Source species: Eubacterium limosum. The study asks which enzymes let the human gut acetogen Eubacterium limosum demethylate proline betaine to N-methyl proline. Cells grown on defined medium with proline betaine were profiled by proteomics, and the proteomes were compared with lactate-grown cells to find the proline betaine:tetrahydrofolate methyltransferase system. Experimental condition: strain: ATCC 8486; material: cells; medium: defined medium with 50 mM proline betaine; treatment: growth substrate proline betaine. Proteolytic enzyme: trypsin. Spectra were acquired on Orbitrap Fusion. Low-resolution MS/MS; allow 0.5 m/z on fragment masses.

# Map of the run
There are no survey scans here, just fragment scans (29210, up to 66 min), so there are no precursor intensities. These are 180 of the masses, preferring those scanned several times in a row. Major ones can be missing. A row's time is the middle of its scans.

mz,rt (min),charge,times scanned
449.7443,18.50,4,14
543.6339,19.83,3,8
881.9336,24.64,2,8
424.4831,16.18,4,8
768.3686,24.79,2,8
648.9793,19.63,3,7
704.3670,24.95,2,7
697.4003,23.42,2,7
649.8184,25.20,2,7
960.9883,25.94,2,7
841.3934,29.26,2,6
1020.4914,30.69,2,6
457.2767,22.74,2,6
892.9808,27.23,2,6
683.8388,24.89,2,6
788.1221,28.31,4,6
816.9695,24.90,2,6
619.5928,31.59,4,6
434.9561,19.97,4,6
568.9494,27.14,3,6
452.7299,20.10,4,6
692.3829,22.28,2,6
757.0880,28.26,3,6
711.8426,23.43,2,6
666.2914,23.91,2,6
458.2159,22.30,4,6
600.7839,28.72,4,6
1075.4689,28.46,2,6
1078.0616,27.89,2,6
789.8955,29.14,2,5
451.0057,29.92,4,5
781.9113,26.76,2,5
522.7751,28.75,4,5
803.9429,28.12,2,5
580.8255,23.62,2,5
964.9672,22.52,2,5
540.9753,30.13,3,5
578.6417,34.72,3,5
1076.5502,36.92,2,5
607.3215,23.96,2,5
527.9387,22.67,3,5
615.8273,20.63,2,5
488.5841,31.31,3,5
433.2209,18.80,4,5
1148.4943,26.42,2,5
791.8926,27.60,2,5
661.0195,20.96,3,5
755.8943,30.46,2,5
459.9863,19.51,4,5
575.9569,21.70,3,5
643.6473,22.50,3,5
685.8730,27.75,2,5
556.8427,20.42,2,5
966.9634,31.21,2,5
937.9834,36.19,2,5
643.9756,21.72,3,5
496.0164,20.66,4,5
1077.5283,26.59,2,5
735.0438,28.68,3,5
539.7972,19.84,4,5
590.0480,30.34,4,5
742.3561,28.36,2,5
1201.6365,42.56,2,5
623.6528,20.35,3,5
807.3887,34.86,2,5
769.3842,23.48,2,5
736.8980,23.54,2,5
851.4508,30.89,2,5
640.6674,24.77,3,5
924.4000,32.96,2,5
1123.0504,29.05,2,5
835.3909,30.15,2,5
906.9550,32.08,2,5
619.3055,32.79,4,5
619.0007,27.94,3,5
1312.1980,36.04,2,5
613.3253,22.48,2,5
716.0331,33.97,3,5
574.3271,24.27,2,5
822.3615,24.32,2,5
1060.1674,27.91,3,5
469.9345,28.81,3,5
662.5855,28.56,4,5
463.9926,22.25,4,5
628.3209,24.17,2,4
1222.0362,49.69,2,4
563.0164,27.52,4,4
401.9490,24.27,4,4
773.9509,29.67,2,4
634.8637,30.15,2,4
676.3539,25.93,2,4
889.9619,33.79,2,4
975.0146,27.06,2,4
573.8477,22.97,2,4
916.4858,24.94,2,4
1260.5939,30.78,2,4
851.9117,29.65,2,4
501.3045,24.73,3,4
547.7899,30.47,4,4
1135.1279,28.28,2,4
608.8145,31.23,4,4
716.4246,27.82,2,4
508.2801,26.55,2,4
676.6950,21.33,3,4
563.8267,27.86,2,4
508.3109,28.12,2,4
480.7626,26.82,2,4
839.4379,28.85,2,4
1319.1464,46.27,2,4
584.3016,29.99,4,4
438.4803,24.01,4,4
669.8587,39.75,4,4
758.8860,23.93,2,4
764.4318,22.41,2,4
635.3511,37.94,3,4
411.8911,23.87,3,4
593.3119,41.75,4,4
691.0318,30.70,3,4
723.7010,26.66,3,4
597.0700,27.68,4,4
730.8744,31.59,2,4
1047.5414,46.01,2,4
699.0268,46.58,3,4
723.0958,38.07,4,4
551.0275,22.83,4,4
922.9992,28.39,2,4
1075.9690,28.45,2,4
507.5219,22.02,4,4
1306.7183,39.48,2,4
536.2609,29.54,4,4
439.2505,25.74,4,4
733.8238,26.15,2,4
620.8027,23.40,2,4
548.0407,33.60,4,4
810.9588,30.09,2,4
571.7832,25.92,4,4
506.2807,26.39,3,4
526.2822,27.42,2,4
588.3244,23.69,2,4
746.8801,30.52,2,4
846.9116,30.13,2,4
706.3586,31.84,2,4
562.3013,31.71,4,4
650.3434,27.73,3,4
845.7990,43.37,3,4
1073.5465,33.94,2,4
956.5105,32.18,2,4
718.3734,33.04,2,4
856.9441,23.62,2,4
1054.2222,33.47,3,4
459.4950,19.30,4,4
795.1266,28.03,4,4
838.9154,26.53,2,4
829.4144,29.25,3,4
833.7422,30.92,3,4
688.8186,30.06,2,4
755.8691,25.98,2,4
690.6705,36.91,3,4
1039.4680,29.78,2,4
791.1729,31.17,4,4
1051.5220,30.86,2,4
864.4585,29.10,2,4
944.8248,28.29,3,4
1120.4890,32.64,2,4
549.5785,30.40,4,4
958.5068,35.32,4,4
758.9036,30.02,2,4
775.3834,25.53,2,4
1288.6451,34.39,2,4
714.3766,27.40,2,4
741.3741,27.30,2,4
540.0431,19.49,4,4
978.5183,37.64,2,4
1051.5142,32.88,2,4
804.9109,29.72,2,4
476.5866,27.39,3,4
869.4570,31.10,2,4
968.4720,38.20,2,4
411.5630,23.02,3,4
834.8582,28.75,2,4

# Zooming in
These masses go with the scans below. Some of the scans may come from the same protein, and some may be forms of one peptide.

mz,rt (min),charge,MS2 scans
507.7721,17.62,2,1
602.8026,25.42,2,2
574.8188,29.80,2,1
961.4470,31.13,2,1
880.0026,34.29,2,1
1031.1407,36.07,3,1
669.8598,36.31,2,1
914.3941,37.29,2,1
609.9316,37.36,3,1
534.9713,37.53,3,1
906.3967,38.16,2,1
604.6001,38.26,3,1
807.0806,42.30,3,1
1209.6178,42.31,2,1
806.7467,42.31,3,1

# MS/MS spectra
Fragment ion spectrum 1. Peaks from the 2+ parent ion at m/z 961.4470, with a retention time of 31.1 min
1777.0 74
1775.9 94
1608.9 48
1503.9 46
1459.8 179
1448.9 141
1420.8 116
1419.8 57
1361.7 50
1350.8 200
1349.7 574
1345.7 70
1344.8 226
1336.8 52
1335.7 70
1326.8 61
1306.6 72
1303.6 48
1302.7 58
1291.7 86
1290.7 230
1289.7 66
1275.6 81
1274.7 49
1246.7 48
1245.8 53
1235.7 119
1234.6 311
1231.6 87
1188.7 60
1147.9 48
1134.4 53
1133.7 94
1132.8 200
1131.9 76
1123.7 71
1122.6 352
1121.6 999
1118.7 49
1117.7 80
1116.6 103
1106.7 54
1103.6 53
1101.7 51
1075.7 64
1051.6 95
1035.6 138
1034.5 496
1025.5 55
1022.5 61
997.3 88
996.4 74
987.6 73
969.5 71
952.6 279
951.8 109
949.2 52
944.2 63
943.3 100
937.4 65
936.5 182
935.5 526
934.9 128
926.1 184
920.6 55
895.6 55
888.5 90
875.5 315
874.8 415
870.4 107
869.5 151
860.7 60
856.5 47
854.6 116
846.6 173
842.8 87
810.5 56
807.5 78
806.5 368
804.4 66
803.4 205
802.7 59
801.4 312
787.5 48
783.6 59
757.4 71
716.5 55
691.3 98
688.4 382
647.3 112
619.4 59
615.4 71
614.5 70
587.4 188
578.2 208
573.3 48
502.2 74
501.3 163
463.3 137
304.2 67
Best hit: IAEC(cam)VDLSVEDIDGC(cam)VK - secure, 99%
Protein: Phosphoribosylamine--glycine ligase (purD, A0AAC9W3Q1)
Peak identities:
463.3  y4
573.3  b5
578.2  y5
688.4  b6
691.3  y6
783.6  b7-H2O
801.4  b7
806.5  y7
807.5  y7 isotope
869.5  y15++
888.5  b8
935.5  y8
936.5  y8 isotope
952.6  precursor-H2O++
969.5  b9-H2O
987.6  b9
1034.5  y9
1035.6  y9 isotope
1103.6  y10-H2O
1116.6  b10
1117.7  b10 isotope
1121.6  y10
1122.6  y10 isotope
1231.6  b11
1234.6  y11
1235.7  y11 isotope
1326.8  b12-H2O
1344.8  b12
1345.7  b12 isotope
1349.7  y12
1350.8  y12 isotope
1448.9  y13
1459.8  b13
1608.9  y14
1775.9  b16
1777.0  b16 isotope

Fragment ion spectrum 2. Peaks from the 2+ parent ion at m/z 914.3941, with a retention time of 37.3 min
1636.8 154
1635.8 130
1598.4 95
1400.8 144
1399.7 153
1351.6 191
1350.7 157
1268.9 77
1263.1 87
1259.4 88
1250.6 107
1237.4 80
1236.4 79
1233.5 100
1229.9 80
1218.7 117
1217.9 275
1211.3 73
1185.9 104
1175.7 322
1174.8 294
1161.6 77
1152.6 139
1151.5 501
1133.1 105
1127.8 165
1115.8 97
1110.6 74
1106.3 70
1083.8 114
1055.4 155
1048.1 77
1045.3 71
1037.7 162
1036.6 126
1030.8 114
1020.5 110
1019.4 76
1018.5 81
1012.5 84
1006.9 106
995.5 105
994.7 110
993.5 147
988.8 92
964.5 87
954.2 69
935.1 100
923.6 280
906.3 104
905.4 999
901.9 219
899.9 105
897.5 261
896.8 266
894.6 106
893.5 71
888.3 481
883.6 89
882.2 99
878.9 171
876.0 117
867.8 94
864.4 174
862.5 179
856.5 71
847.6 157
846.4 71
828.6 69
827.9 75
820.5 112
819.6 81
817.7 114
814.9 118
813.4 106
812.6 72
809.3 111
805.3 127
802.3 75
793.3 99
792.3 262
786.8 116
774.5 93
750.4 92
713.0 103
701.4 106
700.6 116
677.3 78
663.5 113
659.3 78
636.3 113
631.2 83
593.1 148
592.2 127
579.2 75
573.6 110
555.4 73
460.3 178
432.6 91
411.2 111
Best hit: M(ox)DSDLVDIMEAC(cam)IDGK - secure, 99%
Protein: Phosphoribosylamine--glycine ligase (purD, A0AAC9W3Q1)
Peak identities:
592.2  y5
659.3  b6-H2O
663.5  y6
677.3  b6
792.3  b7 or y7
1018.5  y9-H2O or b9-H2O
1151.5  y10
1152.6  y10 isotope
1236.4  b11
1250.6  y11

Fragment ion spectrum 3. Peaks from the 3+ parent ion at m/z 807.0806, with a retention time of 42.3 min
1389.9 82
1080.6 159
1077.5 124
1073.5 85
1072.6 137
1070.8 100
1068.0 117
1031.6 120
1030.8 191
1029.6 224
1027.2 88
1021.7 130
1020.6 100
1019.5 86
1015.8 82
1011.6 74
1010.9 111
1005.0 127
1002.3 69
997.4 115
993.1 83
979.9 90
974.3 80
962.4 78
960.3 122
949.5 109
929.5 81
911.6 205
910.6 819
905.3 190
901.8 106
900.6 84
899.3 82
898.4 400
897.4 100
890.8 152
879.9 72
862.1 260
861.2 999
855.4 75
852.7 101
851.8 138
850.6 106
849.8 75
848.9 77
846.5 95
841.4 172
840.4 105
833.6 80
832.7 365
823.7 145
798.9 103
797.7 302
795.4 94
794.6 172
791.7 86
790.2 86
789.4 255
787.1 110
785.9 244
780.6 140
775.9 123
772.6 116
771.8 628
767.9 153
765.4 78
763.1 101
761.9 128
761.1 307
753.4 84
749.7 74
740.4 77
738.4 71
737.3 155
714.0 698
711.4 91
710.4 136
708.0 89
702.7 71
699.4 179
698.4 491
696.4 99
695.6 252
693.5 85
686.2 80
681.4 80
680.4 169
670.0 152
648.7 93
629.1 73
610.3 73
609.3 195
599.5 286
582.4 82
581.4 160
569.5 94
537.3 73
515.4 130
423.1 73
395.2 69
Best hit: GIDLTVVGPEVPLVMGMTDAFEK at M+1 - secure, 99%
Protein: Phosphoribosylamine--glycine ligase (purD, A0AAC9W3Q1)
Peak identities:
515.4  y9++
581.4  b6-H2O
582.4  b6-H2O isotope
599.5  b6
609.3  y5
610.3  y5 isotope
670.0  y12++
680.4  b7-H2O
681.4  b7-H2O isotope
695.6  b14++
698.4  b7
699.4  b7 isotope
710.4  y6
761.1  b15++
789.4  b16++
832.7  y15++
841.4  y7
861.2  y16++
898.4  y8
899.3  y8 isotope
910.6  y17++
960.3  y18++
1011.6  y9-H2O
1029.6  y9
1080.6  b11
1389.9  b14

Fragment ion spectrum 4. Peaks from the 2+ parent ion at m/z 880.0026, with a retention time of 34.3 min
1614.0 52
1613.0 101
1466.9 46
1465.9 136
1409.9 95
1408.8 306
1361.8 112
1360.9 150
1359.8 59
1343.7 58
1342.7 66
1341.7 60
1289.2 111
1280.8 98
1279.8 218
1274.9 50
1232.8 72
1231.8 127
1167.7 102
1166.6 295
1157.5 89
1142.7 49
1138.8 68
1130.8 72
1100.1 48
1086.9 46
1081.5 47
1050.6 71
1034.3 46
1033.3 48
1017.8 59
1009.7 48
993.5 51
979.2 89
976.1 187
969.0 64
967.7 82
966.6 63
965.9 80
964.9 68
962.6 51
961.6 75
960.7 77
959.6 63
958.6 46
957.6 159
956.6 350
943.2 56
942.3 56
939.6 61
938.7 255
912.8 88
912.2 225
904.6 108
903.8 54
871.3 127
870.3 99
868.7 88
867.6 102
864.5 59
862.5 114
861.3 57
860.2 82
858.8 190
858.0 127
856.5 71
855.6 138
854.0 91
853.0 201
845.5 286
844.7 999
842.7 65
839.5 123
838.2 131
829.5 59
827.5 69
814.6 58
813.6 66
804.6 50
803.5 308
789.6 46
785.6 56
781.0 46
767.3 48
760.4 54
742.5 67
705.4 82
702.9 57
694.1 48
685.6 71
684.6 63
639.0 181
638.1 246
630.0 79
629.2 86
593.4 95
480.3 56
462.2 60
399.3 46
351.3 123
Best hit: RIEETILTPIIEGFK - secure, 99%
Protein: Phosphoribosylamine--glycine ligase (purD, A0AAC9W3Q1)
Peak identities:
351.3  y3
399.3  b3
462.2  y4-H2O
480.3  y4
593.4  y5
742.5  b6
785.6  y7-H2O
803.5  y7
804.6  y7 isotope
855.6  b7
856.5  b7 isotope
871.3  precursor-H2O++
904.6  y8
956.6  b8
957.6  b8 isotope
1017.8  y9
1130.8  y10
1138.8  a10
1231.8  y11
1232.8  y11 isotope
1279.8  b11
1280.8  b11 isotope
1360.9  y12
1361.8  y12 isotope
1408.8  b12
1409.9  b12 isotope
1465.9  b13
1466.9  b13 isotope
1613.0  b14
1614.0  b14 isotope

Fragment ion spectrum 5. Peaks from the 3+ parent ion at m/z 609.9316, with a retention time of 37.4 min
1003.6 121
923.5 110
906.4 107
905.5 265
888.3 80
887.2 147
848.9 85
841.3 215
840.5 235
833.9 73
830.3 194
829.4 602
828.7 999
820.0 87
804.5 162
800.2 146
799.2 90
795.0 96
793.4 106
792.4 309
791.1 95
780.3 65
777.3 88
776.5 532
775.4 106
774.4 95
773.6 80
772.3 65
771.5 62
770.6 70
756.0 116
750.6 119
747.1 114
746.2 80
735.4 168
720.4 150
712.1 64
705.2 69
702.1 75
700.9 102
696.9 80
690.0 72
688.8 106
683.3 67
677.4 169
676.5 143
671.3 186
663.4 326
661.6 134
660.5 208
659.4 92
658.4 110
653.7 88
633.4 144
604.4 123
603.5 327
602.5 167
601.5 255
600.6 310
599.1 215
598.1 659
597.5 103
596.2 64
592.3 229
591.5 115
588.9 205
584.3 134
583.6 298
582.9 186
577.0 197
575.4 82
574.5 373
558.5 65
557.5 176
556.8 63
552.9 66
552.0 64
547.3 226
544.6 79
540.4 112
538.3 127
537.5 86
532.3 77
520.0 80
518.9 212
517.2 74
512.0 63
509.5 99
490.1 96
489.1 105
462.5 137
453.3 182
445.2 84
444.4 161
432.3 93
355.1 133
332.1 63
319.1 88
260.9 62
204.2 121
The same neutral mass as scan 2, at another charge and at about the same time. The peaks in common include scan 2's b6, y5 and y6.
Best hit: M(ox)DSDLVDIMEAC(cam)IDGK - favoured, 80%; alternatively MDSDLVDIM(ox)EAC(cam)IDGK - outside chance, 20%
Localization is not certain.
Protein: Phosphoribosylamine--glycine ligase (purD, A0AAC9W3Q1)
Peak identities under the best match:
204.2  y2
319.1  y3
432.3  y4
453.3  b8++ or y8-H2O++
462.5  y8++
518.9  y9++ or b9++
574.5  b10-H2O++
592.3  y5
663.4  y6
677.4  b6
792.4  y7
793.4  y7 isotope
905.5  b8
906.4  b8 isotope
923.5  y8

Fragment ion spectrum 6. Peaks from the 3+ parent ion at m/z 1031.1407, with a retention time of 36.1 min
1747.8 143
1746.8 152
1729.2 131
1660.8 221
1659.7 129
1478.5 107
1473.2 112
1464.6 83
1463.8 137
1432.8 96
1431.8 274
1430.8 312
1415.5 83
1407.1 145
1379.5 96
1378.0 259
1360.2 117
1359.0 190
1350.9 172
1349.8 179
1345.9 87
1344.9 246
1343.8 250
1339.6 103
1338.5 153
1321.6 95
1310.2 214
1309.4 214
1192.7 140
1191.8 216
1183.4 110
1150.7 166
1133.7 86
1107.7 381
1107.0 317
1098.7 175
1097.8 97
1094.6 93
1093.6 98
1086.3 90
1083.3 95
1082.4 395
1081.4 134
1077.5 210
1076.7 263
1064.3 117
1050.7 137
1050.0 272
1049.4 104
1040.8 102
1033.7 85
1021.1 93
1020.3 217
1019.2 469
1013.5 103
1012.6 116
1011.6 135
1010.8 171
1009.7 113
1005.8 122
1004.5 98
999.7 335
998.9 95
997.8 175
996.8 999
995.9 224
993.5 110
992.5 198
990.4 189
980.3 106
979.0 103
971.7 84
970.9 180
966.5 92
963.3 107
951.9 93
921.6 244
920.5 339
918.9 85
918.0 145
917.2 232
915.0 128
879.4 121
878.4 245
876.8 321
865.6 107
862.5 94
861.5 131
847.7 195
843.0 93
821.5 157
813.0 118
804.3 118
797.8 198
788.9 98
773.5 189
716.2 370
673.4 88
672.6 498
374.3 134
Best hit: AYDNDEGLNTGGMGTYSPN(deam)VLFDNAVLNK at M+1 - favoured, 75%; alternatively AYDN(deam)DEGLNTGGMGTYSPNVLFDNAVLNK at M+1 - outside chance, 10%; alternatively AYDNDEGLN(deam)TGGMGTYSPNVLFDNAVLNK at M+1 - outside chance, 5%
Protein: Phosphoribosylamine--glycine ligase (purD, A0AAC9W3Q1)
Peak identities under the best match:
374.3  y3
773.5  y7
821.5  b16-H2O++
876.8  y16++
878.4  b8
879.4  b8 isotope
920.5  y8
921.6  y8 isotope
970.9  y18++ or b19-H2O++
992.5  b9
993.5  b9 isotope
999.7  y19++
1033.7  y9
1050.0  y20++
1086.3  b21++
1093.6  b10
1107.0  y21++
1150.7  b11 or b22-H2O++
1321.6  b13-NH3
1338.5  b13
1339.6  b13 isotope
1659.7  b16
1746.8  b17
1747.8  b17 isotope

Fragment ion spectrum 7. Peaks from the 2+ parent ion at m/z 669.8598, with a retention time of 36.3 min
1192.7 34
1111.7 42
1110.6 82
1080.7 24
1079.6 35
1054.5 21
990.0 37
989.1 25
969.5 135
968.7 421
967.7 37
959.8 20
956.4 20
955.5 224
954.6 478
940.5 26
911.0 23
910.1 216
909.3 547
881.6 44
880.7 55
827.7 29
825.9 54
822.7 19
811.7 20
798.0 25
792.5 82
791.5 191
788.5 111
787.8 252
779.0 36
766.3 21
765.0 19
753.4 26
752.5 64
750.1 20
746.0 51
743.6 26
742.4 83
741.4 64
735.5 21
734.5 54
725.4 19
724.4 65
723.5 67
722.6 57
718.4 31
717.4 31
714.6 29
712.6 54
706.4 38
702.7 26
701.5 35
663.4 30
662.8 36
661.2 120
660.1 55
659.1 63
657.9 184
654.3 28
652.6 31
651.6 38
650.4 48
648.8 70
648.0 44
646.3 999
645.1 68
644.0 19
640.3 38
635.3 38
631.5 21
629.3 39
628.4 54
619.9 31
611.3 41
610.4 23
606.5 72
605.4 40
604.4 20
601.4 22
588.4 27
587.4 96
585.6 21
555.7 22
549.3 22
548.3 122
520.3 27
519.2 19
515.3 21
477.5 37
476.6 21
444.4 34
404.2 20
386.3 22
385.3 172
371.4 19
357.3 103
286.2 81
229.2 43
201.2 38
Best hit: DIGVYGFPMVIK - secure, 99%
Protein: Phosphoribosylamine--glycine ligase (purD, A0AAC9W3Q1)
Peak identities:
201.2  a2
229.2  b2
286.2  b3
357.3  a4
385.3  b4
386.3  b4 isotope
520.3  a5
548.3  b5
549.3  b5 isotope
587.4  y5
588.4  y5 isotope
605.4  b6
661.2  precursor-H2O++
717.4  y6-NH3
752.5  b7
753.4  b7 isotope
791.5  y7
792.5  y7 isotope
954.6  y8
955.5  y8 isotope
1079.6  b10
1080.7  b10 isotope
1110.6  y10
1111.7  y10 isotope
1192.7  b11

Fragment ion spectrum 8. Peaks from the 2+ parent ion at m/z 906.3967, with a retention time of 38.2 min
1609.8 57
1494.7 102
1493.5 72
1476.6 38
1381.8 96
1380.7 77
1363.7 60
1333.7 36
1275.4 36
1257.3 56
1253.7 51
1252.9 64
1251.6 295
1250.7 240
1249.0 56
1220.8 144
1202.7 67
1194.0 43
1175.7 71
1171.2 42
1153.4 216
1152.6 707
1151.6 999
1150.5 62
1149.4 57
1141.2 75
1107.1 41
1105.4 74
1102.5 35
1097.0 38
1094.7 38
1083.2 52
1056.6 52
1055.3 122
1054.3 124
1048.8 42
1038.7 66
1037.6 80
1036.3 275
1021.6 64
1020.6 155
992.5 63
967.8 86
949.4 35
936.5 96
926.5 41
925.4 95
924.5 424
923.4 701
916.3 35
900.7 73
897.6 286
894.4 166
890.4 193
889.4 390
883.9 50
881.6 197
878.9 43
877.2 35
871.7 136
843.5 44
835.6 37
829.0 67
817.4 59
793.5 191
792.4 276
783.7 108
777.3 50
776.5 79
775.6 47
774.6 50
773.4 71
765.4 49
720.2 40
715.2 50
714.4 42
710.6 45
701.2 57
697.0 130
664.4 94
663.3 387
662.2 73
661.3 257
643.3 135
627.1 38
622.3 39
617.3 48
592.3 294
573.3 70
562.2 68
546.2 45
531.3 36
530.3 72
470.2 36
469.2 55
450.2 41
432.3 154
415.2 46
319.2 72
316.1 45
Relative to scan 2, the neutral mass is about 15.99 Da lighter. Shared peaks include that scan's y5, y6, y10 and y11. Shifted by that mass: scan 2's b6 to 661.3.
Best hit: MDSDLVDIMEAC(cam)IDGK - secure, 99%
Protein: Phosphoribosylamine--glycine ligase (purD, A0AAC9W3Q1)
Peak identities:
316.1  b3-H2O
319.2  y3
415.2  y4-NH3
432.3  y4
562.2  b5
592.3  y5
643.3  b6-H2O
661.3  b6
662.2  b6 isotope
663.3  y6
664.4  y6 isotope
776.5  b7
777.3  b7 isotope
783.7  y14++
792.4  y7
889.4  b8
890.4  b8 isotope
897.6  precursor-H2O++
923.4  y8
924.5  y8 isotope
992.5  a9
1149.4  b10
1151.6  y10
1152.6  y10 isotope
1250.7  y11
1363.7  y12
1380.7  b12

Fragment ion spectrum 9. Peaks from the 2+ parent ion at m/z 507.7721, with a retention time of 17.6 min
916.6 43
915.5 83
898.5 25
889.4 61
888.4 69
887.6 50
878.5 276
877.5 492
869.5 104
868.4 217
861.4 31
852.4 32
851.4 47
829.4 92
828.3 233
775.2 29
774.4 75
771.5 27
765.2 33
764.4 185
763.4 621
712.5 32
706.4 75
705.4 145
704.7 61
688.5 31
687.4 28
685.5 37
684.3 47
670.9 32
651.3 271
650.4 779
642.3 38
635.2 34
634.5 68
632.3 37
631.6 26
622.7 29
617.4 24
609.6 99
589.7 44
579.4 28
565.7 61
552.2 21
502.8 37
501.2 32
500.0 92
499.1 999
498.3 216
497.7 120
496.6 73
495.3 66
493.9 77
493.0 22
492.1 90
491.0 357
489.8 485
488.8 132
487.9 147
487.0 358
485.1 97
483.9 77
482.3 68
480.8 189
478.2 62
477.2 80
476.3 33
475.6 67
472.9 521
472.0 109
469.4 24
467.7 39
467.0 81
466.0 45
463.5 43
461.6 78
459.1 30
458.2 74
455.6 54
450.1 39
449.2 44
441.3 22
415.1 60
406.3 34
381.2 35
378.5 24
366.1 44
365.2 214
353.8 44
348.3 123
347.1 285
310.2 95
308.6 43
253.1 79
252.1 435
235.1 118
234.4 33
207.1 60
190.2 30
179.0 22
Best hit: HNIPTAAYK - secure, 99%
Protein: Phosphoribosylamine--glycine ligase (purD, A0AAC9W3Q1)
Peak identities:
235.1  b2-NH3
252.1  b2
310.2  y2
347.1  b3-H2O
365.2  b3
366.1  b3 isotope
381.2  y3
499.1  precursor-H2O++
617.4  b6-NH3
632.3  y6-H2O
650.4  y6
651.3  y6 isotope
687.4  b7-H2O
705.4  b7
706.4  b7 isotope
763.4  y7
764.4  y7 isotope
851.4  b8-NH3
852.4  b8-NH3 isotope
868.4  b8
869.5  b8 isotope
877.5  y8
878.5  y8 isotope

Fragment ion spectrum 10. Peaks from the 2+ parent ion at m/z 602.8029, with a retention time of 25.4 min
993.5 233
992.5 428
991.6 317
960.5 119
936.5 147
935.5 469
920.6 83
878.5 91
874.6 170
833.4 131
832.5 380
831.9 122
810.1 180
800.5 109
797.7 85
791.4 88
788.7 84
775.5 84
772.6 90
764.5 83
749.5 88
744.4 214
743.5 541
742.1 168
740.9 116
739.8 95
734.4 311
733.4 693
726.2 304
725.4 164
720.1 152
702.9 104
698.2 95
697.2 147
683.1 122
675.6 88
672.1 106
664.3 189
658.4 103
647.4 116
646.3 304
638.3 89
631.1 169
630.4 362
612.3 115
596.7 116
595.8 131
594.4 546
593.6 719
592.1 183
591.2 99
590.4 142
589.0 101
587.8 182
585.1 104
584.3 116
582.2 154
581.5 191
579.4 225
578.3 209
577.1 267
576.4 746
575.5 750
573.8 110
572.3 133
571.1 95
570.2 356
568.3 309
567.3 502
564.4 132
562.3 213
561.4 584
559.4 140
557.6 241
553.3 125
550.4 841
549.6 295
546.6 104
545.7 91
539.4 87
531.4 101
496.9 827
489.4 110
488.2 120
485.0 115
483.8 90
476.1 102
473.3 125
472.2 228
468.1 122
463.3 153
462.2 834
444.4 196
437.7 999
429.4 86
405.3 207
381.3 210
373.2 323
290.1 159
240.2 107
Best hit: VLC(cam)VSALGDDR - secure, 99%
Protein: Phosphoribosylamine--glycine ligase (purD, A0AAC9W3Q1)
Peak identities:
290.1  y2
373.2  b3
405.3  y3
462.2  y4
463.3  y4 isotope
496.9  y9++
559.4  b5
575.5  y5
593.6  precursor-H2O++
612.3  b6-H2O
630.4  b6
646.3  y6
647.4  y6 isotope
733.4  y7
734.4  y7 isotope
743.5  b7
744.4  b7 isotope
800.5  b8
832.5  y8
833.4  y8 isotope
992.5  y9
993.5  y9 isotope

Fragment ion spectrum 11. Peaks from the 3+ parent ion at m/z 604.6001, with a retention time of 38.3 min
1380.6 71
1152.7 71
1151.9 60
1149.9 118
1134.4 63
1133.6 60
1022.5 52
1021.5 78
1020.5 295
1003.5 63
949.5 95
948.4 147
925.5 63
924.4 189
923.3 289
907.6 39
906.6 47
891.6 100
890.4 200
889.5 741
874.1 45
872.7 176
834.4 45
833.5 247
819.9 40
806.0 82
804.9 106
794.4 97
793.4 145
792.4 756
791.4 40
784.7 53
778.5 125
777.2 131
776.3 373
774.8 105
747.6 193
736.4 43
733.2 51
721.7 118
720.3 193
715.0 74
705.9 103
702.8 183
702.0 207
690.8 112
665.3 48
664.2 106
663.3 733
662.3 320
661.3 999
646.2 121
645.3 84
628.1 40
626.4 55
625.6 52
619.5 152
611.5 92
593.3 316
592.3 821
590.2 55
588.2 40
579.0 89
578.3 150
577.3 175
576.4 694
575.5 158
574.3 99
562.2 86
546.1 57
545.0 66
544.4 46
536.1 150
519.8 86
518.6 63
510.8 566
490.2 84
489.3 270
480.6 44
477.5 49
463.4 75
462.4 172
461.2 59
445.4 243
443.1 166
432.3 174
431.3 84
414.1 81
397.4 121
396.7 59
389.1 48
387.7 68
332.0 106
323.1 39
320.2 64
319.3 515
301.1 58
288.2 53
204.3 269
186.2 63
The same neutral mass as scan 8, in a different charge state and at about the same time. Recurring here: scan 8's b8, b12, y3, y4, y5, y6, y7 and y8.
Best hit: MDSDLVDIMEAC(cam)IDGK - secure, 99%
Protein: Phosphoribosylamine--glycine ligase (purD, A0AAC9W3Q1)
Peak identities:
186.2  y2-H2O
204.3  y2
319.3  y3
396.7  y7++
432.3  y4
445.4  b8++
462.4  y8++
510.8  b9++
544.4  b5-H2O
562.2  b5
574.3  y5-H2O
575.5  b10++
576.4  y10++
592.3  y5
593.3  y5 isotope
645.3  y6-H2O
661.3  b6
662.3  b6 isotope
663.3  y6
664.2  y6 isotope
690.8  b12++
747.6  b13++
776.3  b7
777.2  b7 isotope
792.4  y7
793.4  y7 isotope
804.9  b14++
833.5  b15++
889.5  b8
890.4  b8 isotope
923.3  y8
924.4  y8 isotope
1020.5  b9
1021.5  b9 isotope
1380.6  b12

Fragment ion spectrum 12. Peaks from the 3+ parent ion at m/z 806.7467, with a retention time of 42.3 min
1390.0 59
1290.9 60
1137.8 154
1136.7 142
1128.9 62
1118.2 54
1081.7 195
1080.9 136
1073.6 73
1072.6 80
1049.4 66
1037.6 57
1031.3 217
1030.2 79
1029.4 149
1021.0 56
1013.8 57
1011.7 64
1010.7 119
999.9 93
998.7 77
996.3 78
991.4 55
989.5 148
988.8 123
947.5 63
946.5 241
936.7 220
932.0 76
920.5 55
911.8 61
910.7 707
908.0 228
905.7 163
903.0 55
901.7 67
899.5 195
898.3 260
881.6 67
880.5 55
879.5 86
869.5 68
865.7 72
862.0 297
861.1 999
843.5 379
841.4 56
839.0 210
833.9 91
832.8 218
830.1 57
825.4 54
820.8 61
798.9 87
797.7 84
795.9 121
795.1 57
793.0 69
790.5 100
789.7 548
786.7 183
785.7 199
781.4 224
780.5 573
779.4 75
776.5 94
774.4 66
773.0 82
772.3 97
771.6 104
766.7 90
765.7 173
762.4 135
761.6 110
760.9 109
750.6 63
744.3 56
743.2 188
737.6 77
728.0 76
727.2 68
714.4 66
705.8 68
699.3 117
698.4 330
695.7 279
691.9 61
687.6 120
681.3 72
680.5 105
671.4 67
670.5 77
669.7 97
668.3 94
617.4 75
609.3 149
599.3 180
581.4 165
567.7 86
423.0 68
Best hit: GIDLTVVGPEVPLVMGMTDAFEK - secure, 99%
Protein: Phosphoribosylamine--glycine ligase (purD, A0AAC9W3Q1)
Peak identities:
581.4  b6-H2O
599.3  b6
609.3  y5
669.7  y12++
695.7  b14++
698.4  b7
699.3  b7 isotope
760.9  b15++
780.5  b16-H2O++
789.7  b16++
832.8  y15++
841.4  y7
861.1  y16++
898.3  y8
905.7  b18++
910.7  y17++
989.5  b20-H2O++
998.7  b20++
1010.7  y19++
1029.4  y9
1136.7  b22++
1290.9  b13

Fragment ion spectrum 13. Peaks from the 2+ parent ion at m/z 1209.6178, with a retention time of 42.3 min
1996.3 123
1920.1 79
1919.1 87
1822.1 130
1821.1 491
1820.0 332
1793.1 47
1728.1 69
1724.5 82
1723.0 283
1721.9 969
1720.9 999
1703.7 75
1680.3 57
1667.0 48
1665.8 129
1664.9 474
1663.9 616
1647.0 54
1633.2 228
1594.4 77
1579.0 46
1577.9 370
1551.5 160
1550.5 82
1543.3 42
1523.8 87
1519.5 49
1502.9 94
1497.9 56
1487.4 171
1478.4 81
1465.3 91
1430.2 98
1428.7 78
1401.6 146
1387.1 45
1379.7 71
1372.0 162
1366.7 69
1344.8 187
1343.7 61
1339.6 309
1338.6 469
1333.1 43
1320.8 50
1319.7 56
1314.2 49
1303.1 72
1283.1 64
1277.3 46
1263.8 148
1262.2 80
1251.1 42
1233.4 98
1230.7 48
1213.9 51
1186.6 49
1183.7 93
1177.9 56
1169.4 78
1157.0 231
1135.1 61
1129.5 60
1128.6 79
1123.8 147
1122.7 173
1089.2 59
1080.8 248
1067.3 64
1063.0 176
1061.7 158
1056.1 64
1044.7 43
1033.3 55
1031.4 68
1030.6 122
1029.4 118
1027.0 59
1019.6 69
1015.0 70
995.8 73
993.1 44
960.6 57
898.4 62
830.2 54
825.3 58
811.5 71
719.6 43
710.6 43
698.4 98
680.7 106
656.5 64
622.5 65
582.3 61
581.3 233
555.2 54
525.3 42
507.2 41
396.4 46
Same neutral mass as scan 12, in a different charge state and at about the same time. Recurring here: scan 12's b7, y8 and y9.
Best hit: GIDLTVVGPEVPLVMGMTDAFEK - secure, 99%
Protein: Phosphoribosylamine--glycine ligase (purD, A0AAC9W3Q1)
Peak identities:
581.3  b6-H2O
698.4  b7
898.4  y8
1029.4  y9
1067.3  y20++
1080.8  b11
1128.6  y10
1129.5  y10 isotope
1338.6  y12
1339.6  y12 isotope
1372.0  b14-H2O
1502.9  b15-H2O
1577.9  b16
1579.0  b16 isotope
1663.9  y15
1664.9  y15 isotope
1720.9  y16
1721.9  y16 isotope
1820.0  y17
1919.1  y18
1920.1  y18 isotope

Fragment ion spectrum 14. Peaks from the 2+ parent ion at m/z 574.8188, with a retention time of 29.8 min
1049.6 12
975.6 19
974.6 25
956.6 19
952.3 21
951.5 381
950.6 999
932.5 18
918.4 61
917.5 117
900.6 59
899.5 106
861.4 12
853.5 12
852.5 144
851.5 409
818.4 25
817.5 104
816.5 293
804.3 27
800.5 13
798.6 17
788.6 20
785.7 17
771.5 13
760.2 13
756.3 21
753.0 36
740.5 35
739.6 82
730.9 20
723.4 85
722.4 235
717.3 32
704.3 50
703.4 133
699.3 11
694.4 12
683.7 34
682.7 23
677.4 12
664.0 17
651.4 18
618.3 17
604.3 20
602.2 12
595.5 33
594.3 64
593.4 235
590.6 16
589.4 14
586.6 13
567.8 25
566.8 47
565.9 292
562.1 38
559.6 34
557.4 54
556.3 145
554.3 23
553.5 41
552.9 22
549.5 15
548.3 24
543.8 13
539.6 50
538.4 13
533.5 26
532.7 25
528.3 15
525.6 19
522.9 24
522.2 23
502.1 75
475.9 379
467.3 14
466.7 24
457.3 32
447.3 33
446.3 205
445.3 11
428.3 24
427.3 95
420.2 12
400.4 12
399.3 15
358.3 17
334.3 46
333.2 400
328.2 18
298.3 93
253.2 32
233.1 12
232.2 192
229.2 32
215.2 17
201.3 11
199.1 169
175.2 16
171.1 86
Best hit: VVVEEFLTGR - secure, 99%
Protein: Phosphoribosylamine--glycine ligase (purD, A0AAC9W3Q1)
Peak identities:
171.1  a2
199.1  b2
232.2  y2
298.3  b3
333.2  y3
427.3  b4
446.3  y4
447.3  y4 isotope
475.9  y8++
556.3  b5
557.4  b5 isotope
565.9  precursor-H2O++
593.4  y5
594.3  y5 isotope
703.4  b6
722.4  y6
723.4  y6 isotope
816.5  b7
817.5  b7 isotope
851.5  y7
852.5  y7 isotope
899.5  b8-H2O
900.6  b8-H2O isotope
917.5  b8
918.4  b8 isotope
950.6  y8
951.5  y8 isotope
974.6  b9
975.6  b9 isotope

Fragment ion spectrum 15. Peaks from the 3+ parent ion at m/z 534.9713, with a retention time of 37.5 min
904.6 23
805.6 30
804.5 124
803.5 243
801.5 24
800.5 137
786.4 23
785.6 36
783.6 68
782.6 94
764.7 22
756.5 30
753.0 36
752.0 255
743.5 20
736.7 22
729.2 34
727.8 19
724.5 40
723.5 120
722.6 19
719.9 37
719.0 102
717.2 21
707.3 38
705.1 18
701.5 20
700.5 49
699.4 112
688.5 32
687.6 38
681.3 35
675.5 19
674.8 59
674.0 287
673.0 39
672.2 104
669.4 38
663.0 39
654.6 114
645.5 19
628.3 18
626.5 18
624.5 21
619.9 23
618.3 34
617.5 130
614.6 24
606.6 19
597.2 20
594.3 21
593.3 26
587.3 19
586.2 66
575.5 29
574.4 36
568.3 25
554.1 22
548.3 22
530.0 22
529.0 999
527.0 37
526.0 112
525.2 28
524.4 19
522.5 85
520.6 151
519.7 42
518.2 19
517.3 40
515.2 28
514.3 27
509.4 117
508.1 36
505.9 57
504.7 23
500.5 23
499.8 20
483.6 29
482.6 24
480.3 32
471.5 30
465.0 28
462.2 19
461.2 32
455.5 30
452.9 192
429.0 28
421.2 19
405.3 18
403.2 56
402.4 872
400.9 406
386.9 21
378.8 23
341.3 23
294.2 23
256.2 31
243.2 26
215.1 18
Relative to scan 4, this peptide measures about 156.10 Da lighter. The peaks in common include scan 4's y4, y5, y7 and y8. Moved by the same mass: scan 4's b3 to 243.2 (b2 here), b6 to 586.2 (b5 here), b7 to 699.4 (b6 here), b8 to 800.5 (b7 here).
Best hit: IEETILTPIIEGFK - secure, 99%
Protein: Phosphoribosylamine--glycine ligase (purD, A0AAC9W3Q1)
Peak identities:
243.2  b2
294.2  y2
400.9  b7++
402.4  y7++
452.9  y8++
480.3  y4
509.4  y9++
529.0  precursor-H2O+++
586.2  b5
587.3  b5 isotope
593.3  y5
699.4  b6
700.5  b6 isotope
800.5  b7
801.5  b7 isotope
803.5  y7
804.5  y7 isotope
904.6  y8

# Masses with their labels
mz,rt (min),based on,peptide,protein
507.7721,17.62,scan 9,HNIPTAAYK,purD
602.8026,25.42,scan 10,VLC(cam)VSALGDDR,purD
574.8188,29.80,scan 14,VVVEEFLTGR,purD
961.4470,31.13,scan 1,IAEC(cam)VDLSVEDIDGC(cam)VK,purD
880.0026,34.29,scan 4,RIEETILTPIIEGFK,purD
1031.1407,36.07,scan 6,AYDNDEGLNTGGMGTYSPN(deam)VLFDNAVLNK at M+1 (uncertain),purD
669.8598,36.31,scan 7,DIGVYGFPMVIK,purD
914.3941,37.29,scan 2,M(ox)DSDLVDIMEAC(cam)IDGK,purD
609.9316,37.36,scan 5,M(ox)DSDLVDIMEAC(cam)IDGK (site uncertain),purD
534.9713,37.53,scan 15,IEETILTPIIEGFK,purD
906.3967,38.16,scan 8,MDSDLVDIMEAC(cam)IDGK,purD
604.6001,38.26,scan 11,MDSDLVDIMEAC(cam)IDGK,purD
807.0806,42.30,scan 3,GIDLTVVGPEVPLVMGMTDAFEK at M+1,purD
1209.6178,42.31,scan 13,GIDLTVVGPEVPLVMGMTDAFEK,purD
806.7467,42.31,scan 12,GIDLTVVGPEVPLVMGMTDAFEK,purD

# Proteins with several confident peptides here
- Scans 1, 2, 3, 4, 5, 6, 7, 8, 9, 10, 11, 12, 13, 14 and 15: 10 peptides of Phosphoribosylamine--glycine ligase (purD, A0AAC9W3Q1). These scans cover residues 40-56, 62-84, 113-121, 132-143, 182-191, 216-259, 301-316 and 379-389 of its 418 residues.